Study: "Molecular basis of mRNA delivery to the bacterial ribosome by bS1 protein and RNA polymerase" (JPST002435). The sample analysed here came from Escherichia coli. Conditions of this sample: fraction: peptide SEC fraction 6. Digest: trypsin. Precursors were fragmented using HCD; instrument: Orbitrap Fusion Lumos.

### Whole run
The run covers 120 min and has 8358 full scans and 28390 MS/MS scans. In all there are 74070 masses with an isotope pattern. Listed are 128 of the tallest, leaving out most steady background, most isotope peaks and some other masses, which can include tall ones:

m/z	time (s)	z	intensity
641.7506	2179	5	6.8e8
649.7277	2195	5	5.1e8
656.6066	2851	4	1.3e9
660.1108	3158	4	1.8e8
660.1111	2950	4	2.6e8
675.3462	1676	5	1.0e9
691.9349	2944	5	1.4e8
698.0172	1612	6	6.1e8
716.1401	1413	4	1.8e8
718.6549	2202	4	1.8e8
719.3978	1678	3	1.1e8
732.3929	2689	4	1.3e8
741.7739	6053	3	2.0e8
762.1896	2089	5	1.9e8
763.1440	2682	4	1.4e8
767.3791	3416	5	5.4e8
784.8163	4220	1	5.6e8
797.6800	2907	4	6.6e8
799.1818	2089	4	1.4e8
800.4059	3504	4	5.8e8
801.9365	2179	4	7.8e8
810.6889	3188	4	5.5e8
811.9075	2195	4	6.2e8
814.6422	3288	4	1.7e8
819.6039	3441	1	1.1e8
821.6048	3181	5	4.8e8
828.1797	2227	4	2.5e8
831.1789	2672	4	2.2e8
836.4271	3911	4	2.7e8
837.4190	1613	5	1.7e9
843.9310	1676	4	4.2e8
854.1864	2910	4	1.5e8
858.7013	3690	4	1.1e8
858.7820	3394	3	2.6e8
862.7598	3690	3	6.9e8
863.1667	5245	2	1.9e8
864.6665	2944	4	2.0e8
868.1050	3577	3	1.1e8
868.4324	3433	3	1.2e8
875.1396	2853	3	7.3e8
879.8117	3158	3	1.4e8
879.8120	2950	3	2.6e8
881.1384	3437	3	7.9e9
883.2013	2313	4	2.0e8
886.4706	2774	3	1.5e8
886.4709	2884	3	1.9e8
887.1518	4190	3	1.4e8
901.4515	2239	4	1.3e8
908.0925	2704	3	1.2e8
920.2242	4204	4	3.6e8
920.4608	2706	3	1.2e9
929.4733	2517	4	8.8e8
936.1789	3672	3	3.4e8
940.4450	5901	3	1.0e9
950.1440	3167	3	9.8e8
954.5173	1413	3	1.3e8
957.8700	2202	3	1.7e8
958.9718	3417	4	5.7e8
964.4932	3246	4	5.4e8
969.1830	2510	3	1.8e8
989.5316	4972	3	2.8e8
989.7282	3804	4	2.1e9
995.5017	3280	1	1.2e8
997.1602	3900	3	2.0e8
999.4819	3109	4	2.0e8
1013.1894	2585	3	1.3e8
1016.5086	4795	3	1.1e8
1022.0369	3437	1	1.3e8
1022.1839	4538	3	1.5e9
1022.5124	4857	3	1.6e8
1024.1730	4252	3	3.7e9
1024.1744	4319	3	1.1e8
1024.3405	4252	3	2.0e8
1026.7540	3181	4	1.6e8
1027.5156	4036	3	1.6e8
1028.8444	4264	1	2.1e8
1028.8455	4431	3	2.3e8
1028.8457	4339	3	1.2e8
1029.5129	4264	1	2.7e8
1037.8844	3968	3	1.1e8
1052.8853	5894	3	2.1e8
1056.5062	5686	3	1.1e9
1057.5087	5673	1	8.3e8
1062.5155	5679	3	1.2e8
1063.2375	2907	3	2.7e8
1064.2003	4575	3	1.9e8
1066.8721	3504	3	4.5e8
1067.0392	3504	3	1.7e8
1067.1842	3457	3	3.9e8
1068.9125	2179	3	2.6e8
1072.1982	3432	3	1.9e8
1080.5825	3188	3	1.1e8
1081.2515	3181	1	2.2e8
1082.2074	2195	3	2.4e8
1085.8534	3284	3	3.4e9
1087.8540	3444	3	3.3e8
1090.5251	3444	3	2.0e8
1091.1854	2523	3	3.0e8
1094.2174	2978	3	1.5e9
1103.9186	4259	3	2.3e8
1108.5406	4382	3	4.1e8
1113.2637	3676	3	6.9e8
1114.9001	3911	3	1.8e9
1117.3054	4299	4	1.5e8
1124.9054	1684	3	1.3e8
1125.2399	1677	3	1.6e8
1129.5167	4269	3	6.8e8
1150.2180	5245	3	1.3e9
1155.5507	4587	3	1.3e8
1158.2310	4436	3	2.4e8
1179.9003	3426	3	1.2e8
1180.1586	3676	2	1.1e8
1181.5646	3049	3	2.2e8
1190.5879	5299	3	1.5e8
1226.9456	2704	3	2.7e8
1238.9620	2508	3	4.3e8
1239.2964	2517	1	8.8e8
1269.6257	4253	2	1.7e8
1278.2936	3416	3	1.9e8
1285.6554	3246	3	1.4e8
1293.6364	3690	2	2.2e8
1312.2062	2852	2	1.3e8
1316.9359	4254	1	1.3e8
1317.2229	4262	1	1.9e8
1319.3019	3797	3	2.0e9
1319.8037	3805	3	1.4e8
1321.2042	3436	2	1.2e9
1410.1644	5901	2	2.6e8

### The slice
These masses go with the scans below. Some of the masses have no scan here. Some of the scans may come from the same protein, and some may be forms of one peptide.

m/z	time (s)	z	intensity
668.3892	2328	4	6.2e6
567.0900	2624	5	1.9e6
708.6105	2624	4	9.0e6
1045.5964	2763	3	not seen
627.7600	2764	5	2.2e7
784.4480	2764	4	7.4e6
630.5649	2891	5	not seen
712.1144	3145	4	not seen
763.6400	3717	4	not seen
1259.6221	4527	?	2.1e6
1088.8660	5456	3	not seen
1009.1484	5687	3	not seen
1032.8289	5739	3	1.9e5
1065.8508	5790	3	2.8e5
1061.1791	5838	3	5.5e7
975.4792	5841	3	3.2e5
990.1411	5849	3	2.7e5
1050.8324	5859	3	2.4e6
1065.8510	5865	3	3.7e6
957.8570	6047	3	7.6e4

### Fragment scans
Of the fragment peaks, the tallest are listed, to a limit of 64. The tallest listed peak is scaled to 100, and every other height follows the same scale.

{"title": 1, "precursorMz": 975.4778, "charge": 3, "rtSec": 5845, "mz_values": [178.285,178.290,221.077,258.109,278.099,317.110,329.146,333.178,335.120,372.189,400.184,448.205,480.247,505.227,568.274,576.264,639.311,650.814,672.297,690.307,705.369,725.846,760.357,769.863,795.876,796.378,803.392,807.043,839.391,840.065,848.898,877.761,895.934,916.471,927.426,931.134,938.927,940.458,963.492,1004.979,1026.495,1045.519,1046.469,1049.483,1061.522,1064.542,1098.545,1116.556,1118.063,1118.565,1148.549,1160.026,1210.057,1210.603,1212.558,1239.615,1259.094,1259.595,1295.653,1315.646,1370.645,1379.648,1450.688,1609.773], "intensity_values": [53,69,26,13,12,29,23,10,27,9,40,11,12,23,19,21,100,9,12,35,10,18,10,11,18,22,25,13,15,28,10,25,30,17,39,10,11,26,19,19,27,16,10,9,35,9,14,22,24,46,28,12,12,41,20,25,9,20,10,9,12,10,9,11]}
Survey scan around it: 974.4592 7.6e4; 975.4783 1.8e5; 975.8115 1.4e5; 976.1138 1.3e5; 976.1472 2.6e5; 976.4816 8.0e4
Likeliest peptide: AAGEAPAAPQVTAEDASASLAELLNAGLGGSD [confident, 99%]
Peak assignments: 221.077 [y(2)+]; 258.109 [AGE internal]; 278.099 [y(3)+]; 317.110 [y(4)-H2O+]; 329.146 [b(4)+]; 335.120 [y(4)+]; 372.189 [a(5)+]; 400.184 [b(5)+]; 448.205 [y(5)+]; 505.227 [y(6)+]; 568.274 [b(7)+]; 576.264 [y(7)+]; 639.311 [b(8)+]; 672.297 [y(8)-H2O+]; 690.307 [y(8)+]; 803.392 [y(9)+]; 916.471 [y(10)+]; 963.492 [b(11)+]; 1045.519 [y(11)+]; 1064.542 [b(12)+]; 1098.545 [y(12)-H2O+]; 1116.556 [y(12)+]; 1379.648 [b(15)+]; 1450.688 [b(16)+]

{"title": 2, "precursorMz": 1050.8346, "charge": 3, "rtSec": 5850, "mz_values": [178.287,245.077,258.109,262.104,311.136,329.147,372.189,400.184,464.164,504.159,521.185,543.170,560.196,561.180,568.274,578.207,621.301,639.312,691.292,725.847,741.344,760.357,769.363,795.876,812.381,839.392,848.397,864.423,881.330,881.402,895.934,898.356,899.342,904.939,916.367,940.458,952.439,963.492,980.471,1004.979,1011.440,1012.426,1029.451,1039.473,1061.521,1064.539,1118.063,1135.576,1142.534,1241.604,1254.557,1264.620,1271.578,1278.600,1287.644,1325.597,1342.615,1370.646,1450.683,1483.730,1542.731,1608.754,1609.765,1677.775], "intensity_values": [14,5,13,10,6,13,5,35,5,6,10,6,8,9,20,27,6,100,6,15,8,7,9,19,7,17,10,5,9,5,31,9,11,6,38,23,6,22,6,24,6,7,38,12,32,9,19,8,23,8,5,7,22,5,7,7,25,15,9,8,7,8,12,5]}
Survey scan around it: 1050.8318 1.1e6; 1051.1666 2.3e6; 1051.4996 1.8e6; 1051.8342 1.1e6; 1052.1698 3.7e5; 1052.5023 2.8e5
Compared with scan 1, this peptide measures about 226.07 Da heavier. The peaks in common include that scan's b(4)+, b(5)+, b(7)+, b(8)+, b(11)+, b(12)+ and b(16)+. Shifted by that mass: that scan's y(8)+ to 916.367 (y(10)+ here), y(9)+ to 1029.451 (y(11)+ here), y(10)+ to 1142.534 (y(12)+ here), y(11)+ to 1271.578 (y(13)+ here), y(12)+ to 1342.615 (y(14)+ here).
Likeliest peptide: AAGEAPAAPQVTAEDASASLAELLN(-nh3)AGLGGSDNE [leaning, 70%]
Peak assignments: 245.077 [y(2)-NH3+]; 258.109 [AGE internal]; 262.104 [y(2)+]; 311.136 [b(4)-H2O+]; 329.147 [b(4)+]; 372.189 [a(5)+]; 400.184 [b(5)+]; 464.164 [y(4)+]; 504.159 [y(5)-NH3+]; 521.185 [y(5)+]; 560.196 [y(6)-H2O+]; 561.180 [y(6)-NH3+]; 568.274 [b(7)+]; 578.207 [y(6)+]; 621.301 [b(8)-H2O+]; 639.312 [b(8)+]; 691.292 [y(7)+]; 864.423 [b(10)+]; 898.356 [y(10)-H2O+]; 899.342 [y(10)-NH3+]; 916.367 [y(10)+]; 963.492 [b(11)+]; 1011.440 [y(11)-H2O+]; 1012.426 [y(11)-NH3+]; 1029.451 [y(11)+]; 1064.539 [b(12)+]; 1135.576 [b(13)+]; 1142.534 [y(12)+]; 1254.557 [y(13)-NH3+]; 1264.620 [b(14)+]; 1271.578 [y(13)+]; 1325.597 [y(14)-NH3+]; 1342.615 [y(14)+]; 1450.683 [b(16)+]; 1542.731 [y(16)+]; 1608.754 [b(18)+]; 1609.765 [b(18)+ iso1]; 1677.775 [b(19)-H2O+]

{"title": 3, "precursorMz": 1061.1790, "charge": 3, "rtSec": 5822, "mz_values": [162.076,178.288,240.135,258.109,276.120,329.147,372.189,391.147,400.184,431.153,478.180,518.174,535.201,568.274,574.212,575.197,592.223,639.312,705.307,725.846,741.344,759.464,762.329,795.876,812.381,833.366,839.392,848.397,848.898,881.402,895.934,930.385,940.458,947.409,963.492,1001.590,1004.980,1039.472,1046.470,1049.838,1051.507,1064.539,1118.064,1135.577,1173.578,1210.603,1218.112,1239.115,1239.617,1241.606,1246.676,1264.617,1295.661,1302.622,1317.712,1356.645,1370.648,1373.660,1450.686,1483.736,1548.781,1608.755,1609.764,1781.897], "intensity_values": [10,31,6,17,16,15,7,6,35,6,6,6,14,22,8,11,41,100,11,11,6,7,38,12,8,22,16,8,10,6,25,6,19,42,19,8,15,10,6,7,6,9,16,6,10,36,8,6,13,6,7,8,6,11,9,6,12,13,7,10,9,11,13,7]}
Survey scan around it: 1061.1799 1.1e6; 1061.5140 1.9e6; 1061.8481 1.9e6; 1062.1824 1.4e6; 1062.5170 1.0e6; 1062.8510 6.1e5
Relative to scan 1, the neutral mass is about 257.10 Da heavier. Recurring here: scan 1's b(4)+, b(5)+, b(7)+, b(8)+, b(11)+, b(12)+ and b(16)+. Shifted by that mass: scan 1's y(2)+ to 478.180 (y(4)+ here), y(3)+ to 535.201 (y(5)+ here), y(4)+ to 592.223 (y(6)+ here), y(5)+ to 705.307 (y(7)+ here), y(6)+ to 762.329 (y(8)+ here).
Likeliest peptide: AAGEAPAAPQVTAEDASASLAELLNAGLGGSDNE(me) [fairly confident, 90%]
Peak assignments: 162.076 [y(1)+]; 240.135 [APA internal]; 258.109 [y(2)-H2O+]; 276.120 [y(2)+]; 329.147 [b(4)+]; 372.189 [a(5)+]; 391.147 [y(3)+]; 400.184 [b(5)+]; 478.180 [y(4)+]; 518.174 [y(5)-NH3+]; 535.201 [y(5)+]; 568.274 [b(7)+]; 574.212 [y(6)-H2O+]; 575.197 [y(6)-NH3+]; 592.223 [y(6)+]; 639.312 [b(8)+]; 705.307 [y(7)+]; 762.329 [y(8)+]; 833.366 [y(9)+]; 930.385 [y(10)-NH3+]; 947.409 [y(10)+]; 963.492 [b(11)+]; 1064.539 [b(12)+]; 1135.577 [b(13)+]; 1173.578 [y(12)+]; 1264.617 [b(14)+]; 1302.622 [y(13)+]; 1373.660 [y(14)+]; 1450.686 [b(16)+]; 1608.755 [b(18)+]; 1609.764 [b(18)+ iso1]

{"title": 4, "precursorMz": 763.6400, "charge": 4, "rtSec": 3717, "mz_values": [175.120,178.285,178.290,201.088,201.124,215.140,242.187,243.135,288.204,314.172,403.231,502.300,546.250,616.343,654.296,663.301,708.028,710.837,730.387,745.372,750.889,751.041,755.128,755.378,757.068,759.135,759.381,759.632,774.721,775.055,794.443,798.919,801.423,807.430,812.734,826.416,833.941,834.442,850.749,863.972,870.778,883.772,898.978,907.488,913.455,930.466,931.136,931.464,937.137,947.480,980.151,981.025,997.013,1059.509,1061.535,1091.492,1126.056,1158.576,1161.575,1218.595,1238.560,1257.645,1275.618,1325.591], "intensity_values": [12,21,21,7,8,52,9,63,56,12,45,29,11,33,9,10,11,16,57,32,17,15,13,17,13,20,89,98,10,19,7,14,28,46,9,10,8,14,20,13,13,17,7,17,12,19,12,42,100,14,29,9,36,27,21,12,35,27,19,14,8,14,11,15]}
Likeliest peptide: IEAEEEKFDFSILDKVVEEANNVDIR [confident, 99%]
Peak assignments: 175.120 [y(1)+]; 201.088 [EA internal]; 201.124 [SI internal]; 215.140 [a(2)+]; 243.135 [b(2)+]; 288.204 [y(2)+]; 314.172 [b(3)+]; 403.231 [y(3)+]; 502.300 [y(4)+]; 546.250 [b(9)++]; 616.343 [y(5)+]; 654.296 [b(11)-H2O++]; 663.301 [b(11)++]; 708.028 [b(18)+++]; 710.837 [b(12)-H2O++]; 730.387 [y(6)+]; 750.889 [y(13)++]; 751.041 [b(19)+++]; 759.135 [p-H2O++++]; 759.381 [p-NH3++++]; 759.632 [p-NH3++++ iso1]; 774.721 [b(20)+++]; 775.055 [b(20)+++ iso1]; 798.919 [y(14)-NH3++]; 801.423 [y(7)+]; 807.430 [y(14)++]; 812.734 [b(21)+++]; 850.749 [b(22)+++]; 863.972 [y(15)++]; 883.772 [b(23)+++]; 898.978 [y(16)-NH3++]; 907.488 [y(16)++]; 913.455 [y(23)+++]; 930.466 [y(8)+]; 937.137 [y(24)+++]; 947.480 [b(16)++]; 980.151 [y(25)+++]; 981.025 [y(17)++]; 997.013 [b(17)++]; 1059.509 [y(9)+]; 1061.535 [b(18)++]; 1091.492 [b(9)+]; 1126.056 [b(19)++]; 1158.576 [y(10)+]; 1161.575 [b(20)++]; 1218.595 [b(21)++]; 1238.560 [b(10)+]; 1257.645 [y(11)+]; 1275.618 [b(22)++]; 1325.591 [b(11)+]

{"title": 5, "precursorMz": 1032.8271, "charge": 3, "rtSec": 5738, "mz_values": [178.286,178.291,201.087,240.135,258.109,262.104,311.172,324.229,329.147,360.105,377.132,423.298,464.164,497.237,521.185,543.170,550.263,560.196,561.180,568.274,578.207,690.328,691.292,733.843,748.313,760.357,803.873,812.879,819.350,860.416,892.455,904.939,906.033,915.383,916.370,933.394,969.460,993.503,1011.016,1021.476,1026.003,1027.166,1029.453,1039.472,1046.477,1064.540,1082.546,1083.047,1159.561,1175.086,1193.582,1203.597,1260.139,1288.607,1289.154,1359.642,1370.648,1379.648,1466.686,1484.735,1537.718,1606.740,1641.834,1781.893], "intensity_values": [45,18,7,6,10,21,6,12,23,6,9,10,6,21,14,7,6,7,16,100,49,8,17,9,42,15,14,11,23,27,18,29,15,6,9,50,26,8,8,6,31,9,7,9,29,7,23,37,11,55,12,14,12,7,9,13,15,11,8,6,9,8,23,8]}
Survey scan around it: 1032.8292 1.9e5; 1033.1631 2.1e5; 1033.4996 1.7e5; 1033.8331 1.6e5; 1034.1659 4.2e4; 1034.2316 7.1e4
Likeliest peptide: AGEAPAAPQVTAEDASASLAELLNAGLGGSDNE [confident, 99%]
Peak assignments: 201.087 [EA internal]; 240.135 [APA internal]; 258.109 [b(3)+]; 262.104 [y(2)+]; 311.172 [APAA internal]; 329.147 [b(4)+]; 360.105 [y(3)-NH3+]; 377.132 [y(3)+]; 464.164 [y(4)+]; 497.237 [b(6)+]; 521.185 [y(5)+]; 550.263 [b(7)-H2O+]; 560.196 [y(6)-H2O+]; 561.180 [y(6)-NH3+]; 568.274 [b(7)+]; 578.207 [y(6)+]; 691.292 [y(7)+]; 748.313 [y(8)+]; 819.350 [y(9)+]; 892.455 [b(10)+]; 915.383 [y(10)-H2O+]; 916.370 [y(10)-NH3+]; 933.394 [y(10)+]; 993.503 [b(11)+]; 1029.453 [y(11)-NH3+]; 1046.477 [y(11)+]; 1064.540 [b(12)+]; 1159.561 [y(12)+]; 1193.582 [b(13)+]; 1288.607 [y(13)+]; 1359.642 [y(14)+]; 1379.648 [b(15)+]; 1466.686 [b(16)+]; 1537.718 [b(17)+]; 1606.740 [b(18)-H2O+]

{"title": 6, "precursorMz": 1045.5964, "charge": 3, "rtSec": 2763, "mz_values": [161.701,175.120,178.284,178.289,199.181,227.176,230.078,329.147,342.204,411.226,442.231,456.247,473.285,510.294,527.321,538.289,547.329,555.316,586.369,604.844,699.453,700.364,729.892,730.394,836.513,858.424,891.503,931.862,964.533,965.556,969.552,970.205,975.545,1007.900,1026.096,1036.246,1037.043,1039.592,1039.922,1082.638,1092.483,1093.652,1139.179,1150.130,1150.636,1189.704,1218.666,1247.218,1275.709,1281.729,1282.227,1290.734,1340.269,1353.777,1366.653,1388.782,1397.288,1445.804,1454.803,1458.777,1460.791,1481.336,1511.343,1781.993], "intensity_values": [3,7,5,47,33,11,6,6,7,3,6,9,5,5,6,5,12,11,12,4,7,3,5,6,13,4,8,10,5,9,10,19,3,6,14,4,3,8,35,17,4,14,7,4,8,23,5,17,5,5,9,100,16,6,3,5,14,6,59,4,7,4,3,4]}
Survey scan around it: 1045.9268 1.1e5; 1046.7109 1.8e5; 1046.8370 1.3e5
Likeliest peptide: LIDNVSDTLILRPLISYDKEHIINLAR [confident, 99%]
Peak assignments: 175.120 [y(1)+]; 199.181 [a(2)+]; 227.176 [b(2)+]; 230.078 [DN internal]; 329.147 [DNV internal]; 342.204 [b(3)+]; 442.231 [IDNV internal]; 456.247 [b(4)+]; 473.285 [y(4)+]; 527.321 [a(5)+]; 538.289 [b(5)-NH3+]; 547.329 [y(9)++]; 555.316 [b(5)+]; 586.369 [y(5)+]; 604.844 [y(10)++]; 699.453 [y(6)+]; 729.892 [y(12)++]; 730.394 [y(12)++ iso1]; 836.513 [y(7)+]; 858.424 [b(8)+]; 891.503 [y(15)++]; 931.862 [y(24)+++]; 965.556 [y(8)+]; 969.552 [y(16)++]; 970.205 [y(25)+++]; 1007.900 [y(26)+++]; 1026.096 [y(17)++]; 1039.592 [p-H2O+++]; 1039.922 [p-NH3+++]; 1082.638 [y(18)++]; 1093.652 [y(9)+]; 1139.179 [y(19)++]; 1150.130 [b(20)++]; 1150.636 [b(20)++ iso1]; 1189.704 [y(20)++]; 1218.666 [b(21)++]; 1247.218 [y(21)++]; 1281.729 [y(22)-H2O++]; 1282.227 [y(22)-NH3++]; 1290.734 [y(22)++]; 1340.269 [y(23)++]; 1353.777 [b(12)+]; 1388.782 [b(24)++]; 1397.288 [y(24)++]; 1445.804 [y(25)-H2O++]; 1454.803 [y(25)++]; 1458.777 [y(12)+]; 1511.343 [y(26)++]; 1781.993 [y(15)+]

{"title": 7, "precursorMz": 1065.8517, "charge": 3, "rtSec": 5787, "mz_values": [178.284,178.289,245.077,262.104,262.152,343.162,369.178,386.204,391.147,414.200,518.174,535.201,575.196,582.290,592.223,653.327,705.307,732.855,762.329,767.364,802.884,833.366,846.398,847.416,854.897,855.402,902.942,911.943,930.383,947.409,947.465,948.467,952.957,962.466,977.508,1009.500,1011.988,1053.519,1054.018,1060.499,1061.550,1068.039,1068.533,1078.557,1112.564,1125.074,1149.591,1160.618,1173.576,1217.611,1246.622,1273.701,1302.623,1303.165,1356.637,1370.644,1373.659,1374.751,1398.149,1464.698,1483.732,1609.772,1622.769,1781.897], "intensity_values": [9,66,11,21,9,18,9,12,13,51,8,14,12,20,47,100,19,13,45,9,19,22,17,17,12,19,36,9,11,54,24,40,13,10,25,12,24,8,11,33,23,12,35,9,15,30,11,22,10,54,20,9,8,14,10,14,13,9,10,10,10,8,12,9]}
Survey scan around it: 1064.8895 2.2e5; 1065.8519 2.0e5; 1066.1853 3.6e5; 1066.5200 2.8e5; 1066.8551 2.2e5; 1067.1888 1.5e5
Likeliest peptide: unknown

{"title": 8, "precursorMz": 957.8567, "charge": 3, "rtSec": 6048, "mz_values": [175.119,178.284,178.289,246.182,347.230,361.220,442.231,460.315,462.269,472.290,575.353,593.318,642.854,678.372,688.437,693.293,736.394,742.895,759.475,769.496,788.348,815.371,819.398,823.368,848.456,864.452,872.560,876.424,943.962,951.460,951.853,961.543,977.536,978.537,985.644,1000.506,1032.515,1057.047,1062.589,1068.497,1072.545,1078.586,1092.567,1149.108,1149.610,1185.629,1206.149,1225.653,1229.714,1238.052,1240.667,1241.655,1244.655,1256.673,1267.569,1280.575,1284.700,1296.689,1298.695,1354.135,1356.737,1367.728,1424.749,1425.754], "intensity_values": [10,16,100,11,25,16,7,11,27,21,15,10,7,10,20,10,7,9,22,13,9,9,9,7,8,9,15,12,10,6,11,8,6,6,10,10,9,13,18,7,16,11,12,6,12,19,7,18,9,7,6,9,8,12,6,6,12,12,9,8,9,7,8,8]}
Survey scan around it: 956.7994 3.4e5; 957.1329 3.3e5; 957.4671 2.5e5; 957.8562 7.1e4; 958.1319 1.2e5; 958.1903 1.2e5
Likeliest peptide: (pyro)-QPVREPDAPVIVAESADELLALLTSVR [confident, 99%]
Peak assignments: 175.119 [y(1)+]; 361.220 [y(3)+]; 462.269 [y(4)+]; 575.353 [y(5)+]; 593.318 [b(11)++]; 642.854 [b(12)++]; 678.372 [b(13)++]; 688.437 [y(6)+]; 742.895 [b(14)++]; 759.475 [y(7)+]; 872.560 [y(8)+]; 876.424 [b(8)+]; 943.962 [b(18)++]; 951.853 [p-H2O+++]; 985.644 [y(9)+]; 1000.506 [b(19)++]; 1057.047 [b(20)++]; 1072.545 [b(10)+]; 1092.567 [b(21)++]; 1149.108 [b(22)++]; 1149.610 [b(22)++ iso1]; 1185.629 [b(11)+]; 1229.714 [y(11)+]; 1284.700 [b(12)+]

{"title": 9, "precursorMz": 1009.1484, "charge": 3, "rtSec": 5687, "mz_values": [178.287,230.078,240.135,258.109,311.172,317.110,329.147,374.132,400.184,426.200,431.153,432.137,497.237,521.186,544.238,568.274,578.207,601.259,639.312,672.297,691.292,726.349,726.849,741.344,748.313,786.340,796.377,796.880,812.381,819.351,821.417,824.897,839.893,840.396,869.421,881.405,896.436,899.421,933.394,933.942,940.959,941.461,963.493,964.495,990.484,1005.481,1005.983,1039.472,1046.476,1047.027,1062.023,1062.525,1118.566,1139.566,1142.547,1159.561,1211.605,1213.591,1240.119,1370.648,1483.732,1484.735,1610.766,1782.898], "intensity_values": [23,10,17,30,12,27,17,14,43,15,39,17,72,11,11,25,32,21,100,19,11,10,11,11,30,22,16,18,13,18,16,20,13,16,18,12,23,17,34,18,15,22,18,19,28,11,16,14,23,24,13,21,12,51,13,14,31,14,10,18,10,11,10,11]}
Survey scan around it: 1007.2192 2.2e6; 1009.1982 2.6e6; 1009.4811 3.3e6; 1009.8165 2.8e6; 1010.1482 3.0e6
Relative to scan 5, the neutral mass is about 71.04 Da lighter. The peaks in common include that scan's y(5)+, y(6)+, y(7)+, y(8)+, y(9)+, y(10)+, y(11)+ and y(12)+. Moved by the same mass: scan 5's b(4)+ to 258.109 (b(3)+ here), b(6)+ to 426.200 (b(5)+ here), b(7)+ to 497.237 (b(6)+ here), b(10)+ to 821.417 (b(9)+ here).
Likeliest peptide: GEAPAAPQVTAEDASASLAELLNAGLGGSDNE [fairly confident, 90%]
Peak assignments: 240.135 [APA internal]; 258.109 [b(3)+]; 311.172 [APAA internal]; 317.110 [SDN internal]; 374.132 [GSDN internal]; 426.200 [b(5)+]; 497.237 [b(6)+]; 521.186 [y(5)+]; 578.207 [y(6)+]; 691.292 [y(7)+]; 748.313 [y(8)+]; 819.351 [y(9)+]; 821.417 [b(9)+]; 933.394 [y(10)+]; 1046.476 [y(11)+]; 1142.547 [y(12)-NH3+]; 1159.561 [y(12)+]

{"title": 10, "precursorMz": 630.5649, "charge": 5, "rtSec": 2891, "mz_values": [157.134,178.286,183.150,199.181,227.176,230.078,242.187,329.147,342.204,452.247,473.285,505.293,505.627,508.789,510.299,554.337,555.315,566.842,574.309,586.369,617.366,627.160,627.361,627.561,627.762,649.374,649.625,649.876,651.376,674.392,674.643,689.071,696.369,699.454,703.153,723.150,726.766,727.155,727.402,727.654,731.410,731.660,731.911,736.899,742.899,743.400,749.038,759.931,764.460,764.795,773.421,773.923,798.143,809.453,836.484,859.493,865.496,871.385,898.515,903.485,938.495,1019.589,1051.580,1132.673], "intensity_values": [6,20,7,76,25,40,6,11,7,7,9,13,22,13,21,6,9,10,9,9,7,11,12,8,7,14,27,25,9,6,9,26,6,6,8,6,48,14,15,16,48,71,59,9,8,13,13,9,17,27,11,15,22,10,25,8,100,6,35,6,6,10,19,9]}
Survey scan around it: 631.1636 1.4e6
Relative to scan 6, the neutral mass is about 14.02 Da heavier. The peaks in common include that scan's b(2)+, b(3)+, b(5)+, y(4)+, y(5)+ and y(6)+. Moved by the same mass, divided by the ion's charge: scan 6's y(9)++ to 554.337, y(12)++ to 736.899, y(15)++ to 898.515.
Likeliest peptide: LIDNVSDTLILRPLISYDKE(me)HIINLAR [leaning, 75%]; alternatively LIDNVSDTLILRPLISYDK(me)EHIINLAR [doubtful, 10%]
Peak assignments (top candidate): 199.181 [a(2)+]; 227.176 [b(2)+]; 329.147 [DNV internal]; 342.204 [b(3)+]; 473.285 [y(4)+]; 554.337 [y(9)++]; 555.315 [b(5)+]; 586.369 [y(5)+]; 627.160 [p-NH3^5]; 627.361 [p-NH3^5 iso1]; 627.561 [p-NH3^5 iso2]; 627.762 [p-NH3^5 iso3]; 651.376 [y(16)+++]; 689.071 [y(17)+++]; 699.454 [y(6)+]; 726.766 [y(18)+++]; 736.899 [y(12)++]; 764.460 [y(19)+++]; 764.795 [y(19)+++ iso1]; 798.143 [y(20)+++]; 836.484 [y(21)+++]; 865.496 [y(22)+++]; 898.515 [y(15)++]

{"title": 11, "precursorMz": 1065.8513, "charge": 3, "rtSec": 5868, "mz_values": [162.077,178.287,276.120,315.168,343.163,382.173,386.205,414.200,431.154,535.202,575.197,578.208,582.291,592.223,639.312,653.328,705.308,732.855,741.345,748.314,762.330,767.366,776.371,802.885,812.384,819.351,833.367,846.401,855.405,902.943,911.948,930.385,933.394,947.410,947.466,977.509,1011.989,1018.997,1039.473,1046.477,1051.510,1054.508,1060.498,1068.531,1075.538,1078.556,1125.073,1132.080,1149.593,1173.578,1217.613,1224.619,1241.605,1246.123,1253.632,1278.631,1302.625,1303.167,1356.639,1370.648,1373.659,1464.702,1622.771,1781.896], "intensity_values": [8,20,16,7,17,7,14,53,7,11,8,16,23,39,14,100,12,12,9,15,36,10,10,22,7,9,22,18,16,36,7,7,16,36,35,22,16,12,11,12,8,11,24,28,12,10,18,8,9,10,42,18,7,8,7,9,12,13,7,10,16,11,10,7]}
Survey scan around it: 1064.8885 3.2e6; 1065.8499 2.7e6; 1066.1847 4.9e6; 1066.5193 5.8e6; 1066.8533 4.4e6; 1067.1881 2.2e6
Compared with scan 3, this peptide measures about 14.02 Da heavier. Shared peaks include scan 3's y(6)+, y(7)+, y(8)+, y(9)+, y(10)+, y(12)+, y(13)+ and y(14)+. Moved by the same mass: that scan's b(4)+ to 343.163, b(5)+ to 414.200, b(7)+ to 582.291, b(8)+ to 653.328, b(11)+ to 977.509.
Likeliest peptide: AAGE(me)APAAPQVTAEDASASLAELLNAGLGGSDNE(me) [fairly confident, 85%]
Peak assignments: 162.077 [y(1)+]; 276.120 [y(2)+]; 315.168 [a(4)+]; 343.163 [b(4)+]; 386.205 [a(5)+]; 414.200 [b(5)+]; 535.202 [y(5)+]; 575.197 [y(6)-NH3+]; 582.291 [b(7)+]; 592.223 [y(6)+]; 653.328 [b(8)+]; 705.308 [y(7)+]; 762.330 [y(8)+]; 833.367 [y(9)+]; 930.385 [y(10)-NH3+]; 947.410 [y(10)+]; 977.509 [b(11)+]; 1060.498 [y(11)+]; 1078.556 [b(12)+]; 1149.593 [b(13)+]; 1173.578 [y(12)+]; 1278.631 [b(14)+]; 1302.625 [y(13)+]; 1356.639 [y(14)-NH3+]; 1373.659 [y(14)+]; 1464.702 [b(16)+]; 1622.771 [b(18)+]

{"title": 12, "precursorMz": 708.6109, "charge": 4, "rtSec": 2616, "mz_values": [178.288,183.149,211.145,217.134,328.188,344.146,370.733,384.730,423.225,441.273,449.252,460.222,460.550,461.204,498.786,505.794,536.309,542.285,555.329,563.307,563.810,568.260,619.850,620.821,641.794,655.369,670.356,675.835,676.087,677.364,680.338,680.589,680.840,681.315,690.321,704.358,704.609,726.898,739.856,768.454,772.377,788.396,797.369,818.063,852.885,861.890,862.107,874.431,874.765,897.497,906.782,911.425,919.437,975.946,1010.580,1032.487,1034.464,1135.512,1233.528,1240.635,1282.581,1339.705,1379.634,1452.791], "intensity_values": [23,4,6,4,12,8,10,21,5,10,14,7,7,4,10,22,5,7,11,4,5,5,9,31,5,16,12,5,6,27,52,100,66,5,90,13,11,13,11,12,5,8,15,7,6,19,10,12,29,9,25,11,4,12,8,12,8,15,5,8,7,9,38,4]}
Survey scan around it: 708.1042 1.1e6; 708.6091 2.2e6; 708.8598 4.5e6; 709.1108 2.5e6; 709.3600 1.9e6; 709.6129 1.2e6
Likeliest peptide: IPGIHHILEVEDVPFTDMHDIFEK [confident, 99%]
Peak assignments: 183.149 [a(2)+]; 211.145 [b(2)+]; 328.188 [b(6)++]; 344.146 [VED internal]; 384.730 [b(7)++]; 423.225 [y(3)+]; 441.273 [b(8)++]; 460.222 [y(7)++]; 460.550 [y(11)+++]; 461.204 [PFTD internal]; 505.794 [b(9)++]; 536.309 [y(4)+]; 542.285 [PGIHH internal]; 555.329 [b(10)++]; 568.260 [y(9)++]; 619.850 [b(11)++]; 641.794 [y(10)++]; 655.369 [b(6)+]; 677.364 [b(12)++]; 680.338 [y(23)++++]; 680.589 [y(23)++++ iso1]; 680.840 [y(23)++++ iso2]; 681.315 [y(11)-H2O++]; 690.321 [y(11)++]; 704.358 [p-NH3++++]; 704.609 [p-NH3++++ iso1]; 726.898 [b(13)++]; 739.856 [y(12)++]; 768.454 [b(7)+]; 788.396 [y(6)+]; 797.369 [y(13)++]; 852.885 [y(14)-H2O++]; 861.890 [y(14)++]; 874.431 [y(22)+++]; 874.765 [y(22)+++ iso1]; 906.782 [y(23)+++]; 911.425 [y(15)++]; 919.437 [y(7)+]; 975.946 [y(16)++]; 1010.580 [b(9)+]; 1032.487 [y(17)++]; 1034.464 [y(8)+]; 1135.512 [y(9)+]; 1282.581 [y(10)+]; 1379.634 [y(11)+]; 1452.791 [b(13)+]

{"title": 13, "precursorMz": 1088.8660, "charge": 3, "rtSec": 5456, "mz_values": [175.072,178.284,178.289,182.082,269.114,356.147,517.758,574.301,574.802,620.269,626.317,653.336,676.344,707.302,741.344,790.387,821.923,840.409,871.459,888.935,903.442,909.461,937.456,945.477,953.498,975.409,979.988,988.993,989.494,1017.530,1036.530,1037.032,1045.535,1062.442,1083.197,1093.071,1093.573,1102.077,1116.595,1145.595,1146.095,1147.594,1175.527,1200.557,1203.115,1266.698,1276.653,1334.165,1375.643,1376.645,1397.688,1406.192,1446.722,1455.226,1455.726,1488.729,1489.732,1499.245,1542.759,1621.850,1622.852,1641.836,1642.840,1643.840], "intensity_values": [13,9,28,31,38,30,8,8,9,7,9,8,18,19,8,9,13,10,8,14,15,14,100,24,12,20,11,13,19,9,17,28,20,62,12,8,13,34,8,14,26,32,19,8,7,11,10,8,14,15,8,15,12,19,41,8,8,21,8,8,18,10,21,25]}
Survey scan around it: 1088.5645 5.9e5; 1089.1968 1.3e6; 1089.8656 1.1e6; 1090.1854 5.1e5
Likeliest peptide: GRYEGIGGFPIGTQEDVLSLISGGFDSGVSSY [fairly confident, 90%]
Peak assignments: 175.072 [SS internal]; 182.082 [y(1)+]; 269.114 [y(2)+]; 356.147 [y(3)+]; 517.758 [b(10)++]; 574.301 [b(11)++]; 574.802 [b(11)++ iso1]; 626.317 [PIGTQE internal]; 653.336 [b(13)++]; 676.344 [b(6)+]; 790.387 [b(8)+]; 888.935 [b(17)++]; 909.461 [a(9)+]; 937.456 [b(9)+]; 945.477 [b(18)++]; 975.409 [y(10)+]; 979.988 [b(19)-H2O++]; 988.993 [b(19)++]; 989.494 [b(19)++ iso1]; 1036.530 [b(20)-H2O++]; 1037.032 [b(20)-H2O++ iso1]; 1045.535 [b(20)++]; 1062.442 [y(11)+]; 1083.197 [p-NH3+++]; 1093.071 [b(21)-H2O++]; 1093.573 [b(21)-NH3++]; 1102.077 [b(21)++]; 1145.595 [b(22)++]; 1146.095 [b(22)++ iso1]; 1147.594 [b(11)+]; 1175.527 [y(12)+]; 1375.643 [y(14)+]; 1376.645 [y(14)+ iso1]; 1446.722 [b(29)-NH3++]; 1455.226 [b(29)++]; 1455.726 [b(29)++ iso1]; 1488.729 [y(15)+]; 1489.732 [b(30)-H2O++]

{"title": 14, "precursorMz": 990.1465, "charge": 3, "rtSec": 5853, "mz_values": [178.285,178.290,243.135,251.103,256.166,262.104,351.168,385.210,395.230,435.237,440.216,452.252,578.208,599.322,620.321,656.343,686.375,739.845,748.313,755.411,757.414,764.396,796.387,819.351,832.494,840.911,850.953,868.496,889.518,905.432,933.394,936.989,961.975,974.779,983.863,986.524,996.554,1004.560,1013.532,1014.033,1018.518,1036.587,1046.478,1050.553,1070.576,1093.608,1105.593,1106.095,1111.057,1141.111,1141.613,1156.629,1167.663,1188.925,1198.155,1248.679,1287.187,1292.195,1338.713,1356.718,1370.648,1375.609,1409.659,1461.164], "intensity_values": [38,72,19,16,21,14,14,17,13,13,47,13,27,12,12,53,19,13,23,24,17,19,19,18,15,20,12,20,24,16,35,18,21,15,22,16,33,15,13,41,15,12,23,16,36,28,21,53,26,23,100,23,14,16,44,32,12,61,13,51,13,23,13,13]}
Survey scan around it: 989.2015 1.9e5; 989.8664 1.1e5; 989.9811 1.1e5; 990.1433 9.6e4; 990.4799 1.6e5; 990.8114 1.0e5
Compared with scan 9, the neutral mass is about 57.01 Da lighter. Shared peaks include scan 9's y(6)+, y(8)+, y(9)+, y(10)+ and y(11)+. Shifted by that mass: scan 9's b(9)+ to 764.396 (b(8)+ here).
Likeliest peptide: EAPAAPQVTAEDASASLAELLNAGLGGSDNE [fairly confident, 90%]
Peak assignments: 262.104 [y(2)+]; 351.168 [b(4)-H2O+]; 440.216 [b(5)+]; 578.208 [y(6)+]; 748.313 [y(8)+]; 764.396 [b(8)+]; 819.351 [y(9)+]; 933.394 [y(10)+]; 1046.478 [y(11)+]; 1409.659 [b(15)+]

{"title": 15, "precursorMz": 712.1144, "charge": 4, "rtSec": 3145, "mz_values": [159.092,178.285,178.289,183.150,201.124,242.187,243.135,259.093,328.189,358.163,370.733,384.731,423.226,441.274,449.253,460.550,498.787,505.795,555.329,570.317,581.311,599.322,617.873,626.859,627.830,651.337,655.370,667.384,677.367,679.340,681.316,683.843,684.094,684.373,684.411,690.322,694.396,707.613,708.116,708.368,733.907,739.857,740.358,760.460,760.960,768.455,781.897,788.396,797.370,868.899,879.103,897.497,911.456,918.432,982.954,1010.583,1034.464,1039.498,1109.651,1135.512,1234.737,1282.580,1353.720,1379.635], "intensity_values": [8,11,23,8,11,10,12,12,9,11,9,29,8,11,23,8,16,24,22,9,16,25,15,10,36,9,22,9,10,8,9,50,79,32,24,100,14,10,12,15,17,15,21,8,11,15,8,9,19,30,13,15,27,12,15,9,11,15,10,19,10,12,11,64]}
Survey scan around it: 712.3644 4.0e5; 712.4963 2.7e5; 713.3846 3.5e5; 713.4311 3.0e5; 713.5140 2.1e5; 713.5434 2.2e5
Against scan 12, this peptide measures about 14.01 Da heavier. The peaks in common include scan 12's y(8)+, y(9)+, y(10)+, y(11)+, y(11)++, y(11)+++, y(12)++ and y(13)++. Moved by the same mass, divided by the ion's charge: that scan's b(11)++ to 626.859, b(12)++ to 684.373, b(13)++ to 733.907, y(14)++ to 868.899, y(15)++ to 918.432.
Likeliest peptide: IPGIHHILEVE(me)DVPFTDMHDIFEK [fairly confident, 90%]
Peak assignments: 183.150 [a(2)+]; 243.135 [LE internal]; 259.093 [E(me)D internal]; 328.189 [b(6)++]; 358.163 [VE(me)D internal]; 384.731 [b(7)++]; 423.226 [y(3)+]; 441.274 [b(8)++]; 460.550 [y(11)+++]; 505.795 [b(9)++]; 555.329 [b(10)++]; 626.859 [b(11)++]; 651.337 [y(5)+]; 655.370 [b(6)+]; 681.316 [y(11)-H2O++]; 683.843 [y(23)++++]; 684.094 [y(23)++++ iso1]; 684.373 [b(12)++]; 690.322 [y(11)++]; 707.613 [p-H2O++++]; 733.907 [b(13)++]; 739.857 [y(12)++]; 740.358 [y(12)++ iso1]; 768.455 [b(7)+]; 788.396 [y(6)+]; 797.370 [y(13)++]; 868.899 [y(14)++]; 879.103 [y(22)+++]; 911.456 [y(23)+++]; 918.432 [y(15)++]; 982.954 [y(16)++]; 1010.583 [b(9)+]; 1034.464 [y(8)+]; 1039.498 [y(17)++]; 1109.651 [b(10)+]; 1135.512 [y(9)+]; 1282.580 [y(10)+]; 1379.635 [y(11)+]

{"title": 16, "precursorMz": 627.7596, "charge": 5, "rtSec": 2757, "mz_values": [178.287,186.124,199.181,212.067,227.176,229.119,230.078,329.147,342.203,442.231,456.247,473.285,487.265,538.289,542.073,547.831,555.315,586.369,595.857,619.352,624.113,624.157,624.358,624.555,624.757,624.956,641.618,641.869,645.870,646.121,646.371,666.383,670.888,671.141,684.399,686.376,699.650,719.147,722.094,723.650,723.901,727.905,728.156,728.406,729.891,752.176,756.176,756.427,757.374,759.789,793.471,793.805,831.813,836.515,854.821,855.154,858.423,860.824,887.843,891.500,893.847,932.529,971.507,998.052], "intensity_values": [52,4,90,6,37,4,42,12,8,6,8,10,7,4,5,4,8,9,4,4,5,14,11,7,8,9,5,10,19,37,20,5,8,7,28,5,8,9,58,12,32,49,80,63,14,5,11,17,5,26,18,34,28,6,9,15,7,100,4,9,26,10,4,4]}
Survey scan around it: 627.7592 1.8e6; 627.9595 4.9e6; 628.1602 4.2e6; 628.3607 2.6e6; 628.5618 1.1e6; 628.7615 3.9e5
The same neutral mass as scan 6, in a different charge state and at about the same time. Recurring here: scan 6's b(4)+, b(5)+, b(8)+, y(4)+, y(5)+, y(7)+, y(12)++ and y(15)++.
Likeliest peptide: LIDNVSDTLILRPLISYDKEHIINLAR [confident, 99%]
Peak assignments: 199.181 [a(2)+]; 227.176 [b(2)+]; 229.119 [ID internal]; 230.078 [DN internal]; 329.147 [DNV internal]; 342.203 [b(3)+]; 442.231 [IDNV internal]; 456.247 [b(4)+]; 473.285 [y(4)+]; 538.289 [b(5)-NH3+]; 555.315 [b(5)+]; 586.369 [y(5)+]; 624.157 [p-H2O^5]; 624.358 [p-NH3^5]; 624.555 [p-NH3^5 iso1]; 624.757 [p-NH3^5 iso2]; 624.956 [p-NH3^5 iso3]; 684.399 [y(17)+++]; 686.376 [y(11)++]; 722.094 [y(18)+++]; 729.891 [y(12)++]; 757.374 [b(7)+]; 759.789 [y(19)+++]; 793.471 [y(20)+++]; 793.805 [y(20)+++ iso1]; 831.813 [y(21)+++]; 836.515 [y(7)+]; 858.423 [b(8)+]; 860.824 [y(22)+++]; 891.500 [y(15)++]; 893.847 [y(23)+++]; 971.507 [b(9)+]

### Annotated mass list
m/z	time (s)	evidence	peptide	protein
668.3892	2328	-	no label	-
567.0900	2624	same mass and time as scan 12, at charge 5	IPGIHHILEVEDVPFTDMHDIFEK	thiI
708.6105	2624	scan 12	IPGIHHILEVEDVPFTDMHDIFEK	thiI
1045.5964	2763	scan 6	LIDNVSDTLILRPLISYDKEHIINLAR	thiI
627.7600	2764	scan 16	LIDNVSDTLILRPLISYDKEHIINLAR	thiI
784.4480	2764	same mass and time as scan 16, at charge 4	LIDNVSDTLILRPLISYDKEHIINLAR	thiI
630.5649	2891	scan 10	LIDNVSDTLILRPLISYDKE(me)HIINLAR (site uncertain)	thiI
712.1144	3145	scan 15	IPGIHHILEVE(me)DVPFTDMHDIFEK	thiI
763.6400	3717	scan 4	IEAEEEKFDFSILDKVVEEANNVDIR	thiI
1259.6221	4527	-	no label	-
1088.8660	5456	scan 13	GRYEGIGGFPIGTQEDVLSLISGGFDSGVSSY	thiI
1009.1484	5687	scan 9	GEAPAAPQVTAEDASASLAELLNAGLGGSDNE	rpoC
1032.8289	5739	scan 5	AGEAPAAPQVTAEDASASLAELLNAGLGGSDNE	rpoC
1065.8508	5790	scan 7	no label	-
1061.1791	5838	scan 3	AAGEAPAAPQVTAEDASASLAELLNAGLGGSDNE(me)	rpoC
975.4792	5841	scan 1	AAGEAPAAPQVTAEDASASLAELLNAGLGGSD	rpoC
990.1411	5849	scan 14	EAPAAPQVTAEDASASLAELLNAGLGGSDNE	rpoC
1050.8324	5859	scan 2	AAGEAPAAPQVTAEDASASLAELLN(-nh3)AGLGGSDNE (uncertain)	rpoC, if the peptide is right
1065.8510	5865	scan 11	AAGE(me)APAAPQVTAEDASASLAELLNAGLGGSDNE(me)	rpoC
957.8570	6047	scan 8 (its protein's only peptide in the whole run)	(pyro)-QPVREPDAPVIVAESADELLALLTSVR	eutK (rests on one peptide)

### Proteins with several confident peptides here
- Scans 1, 3, 5, 9, 11 and 14: 5 peptides of DNA-directed RNA polymerase subunit beta' (rpoC, P0A8T8). These scans cover residues 1374-1407 of its 1407 residues. Scan 2 may belong here too.
- Scans 4, 6, 10, 12, 13, 15 and 16: 4 peptides of tRNA sulfurtransferase (thiI, P77718). These scans cover residues 70-93, 164-195, 303-329 and 360-385 of its 482 residues.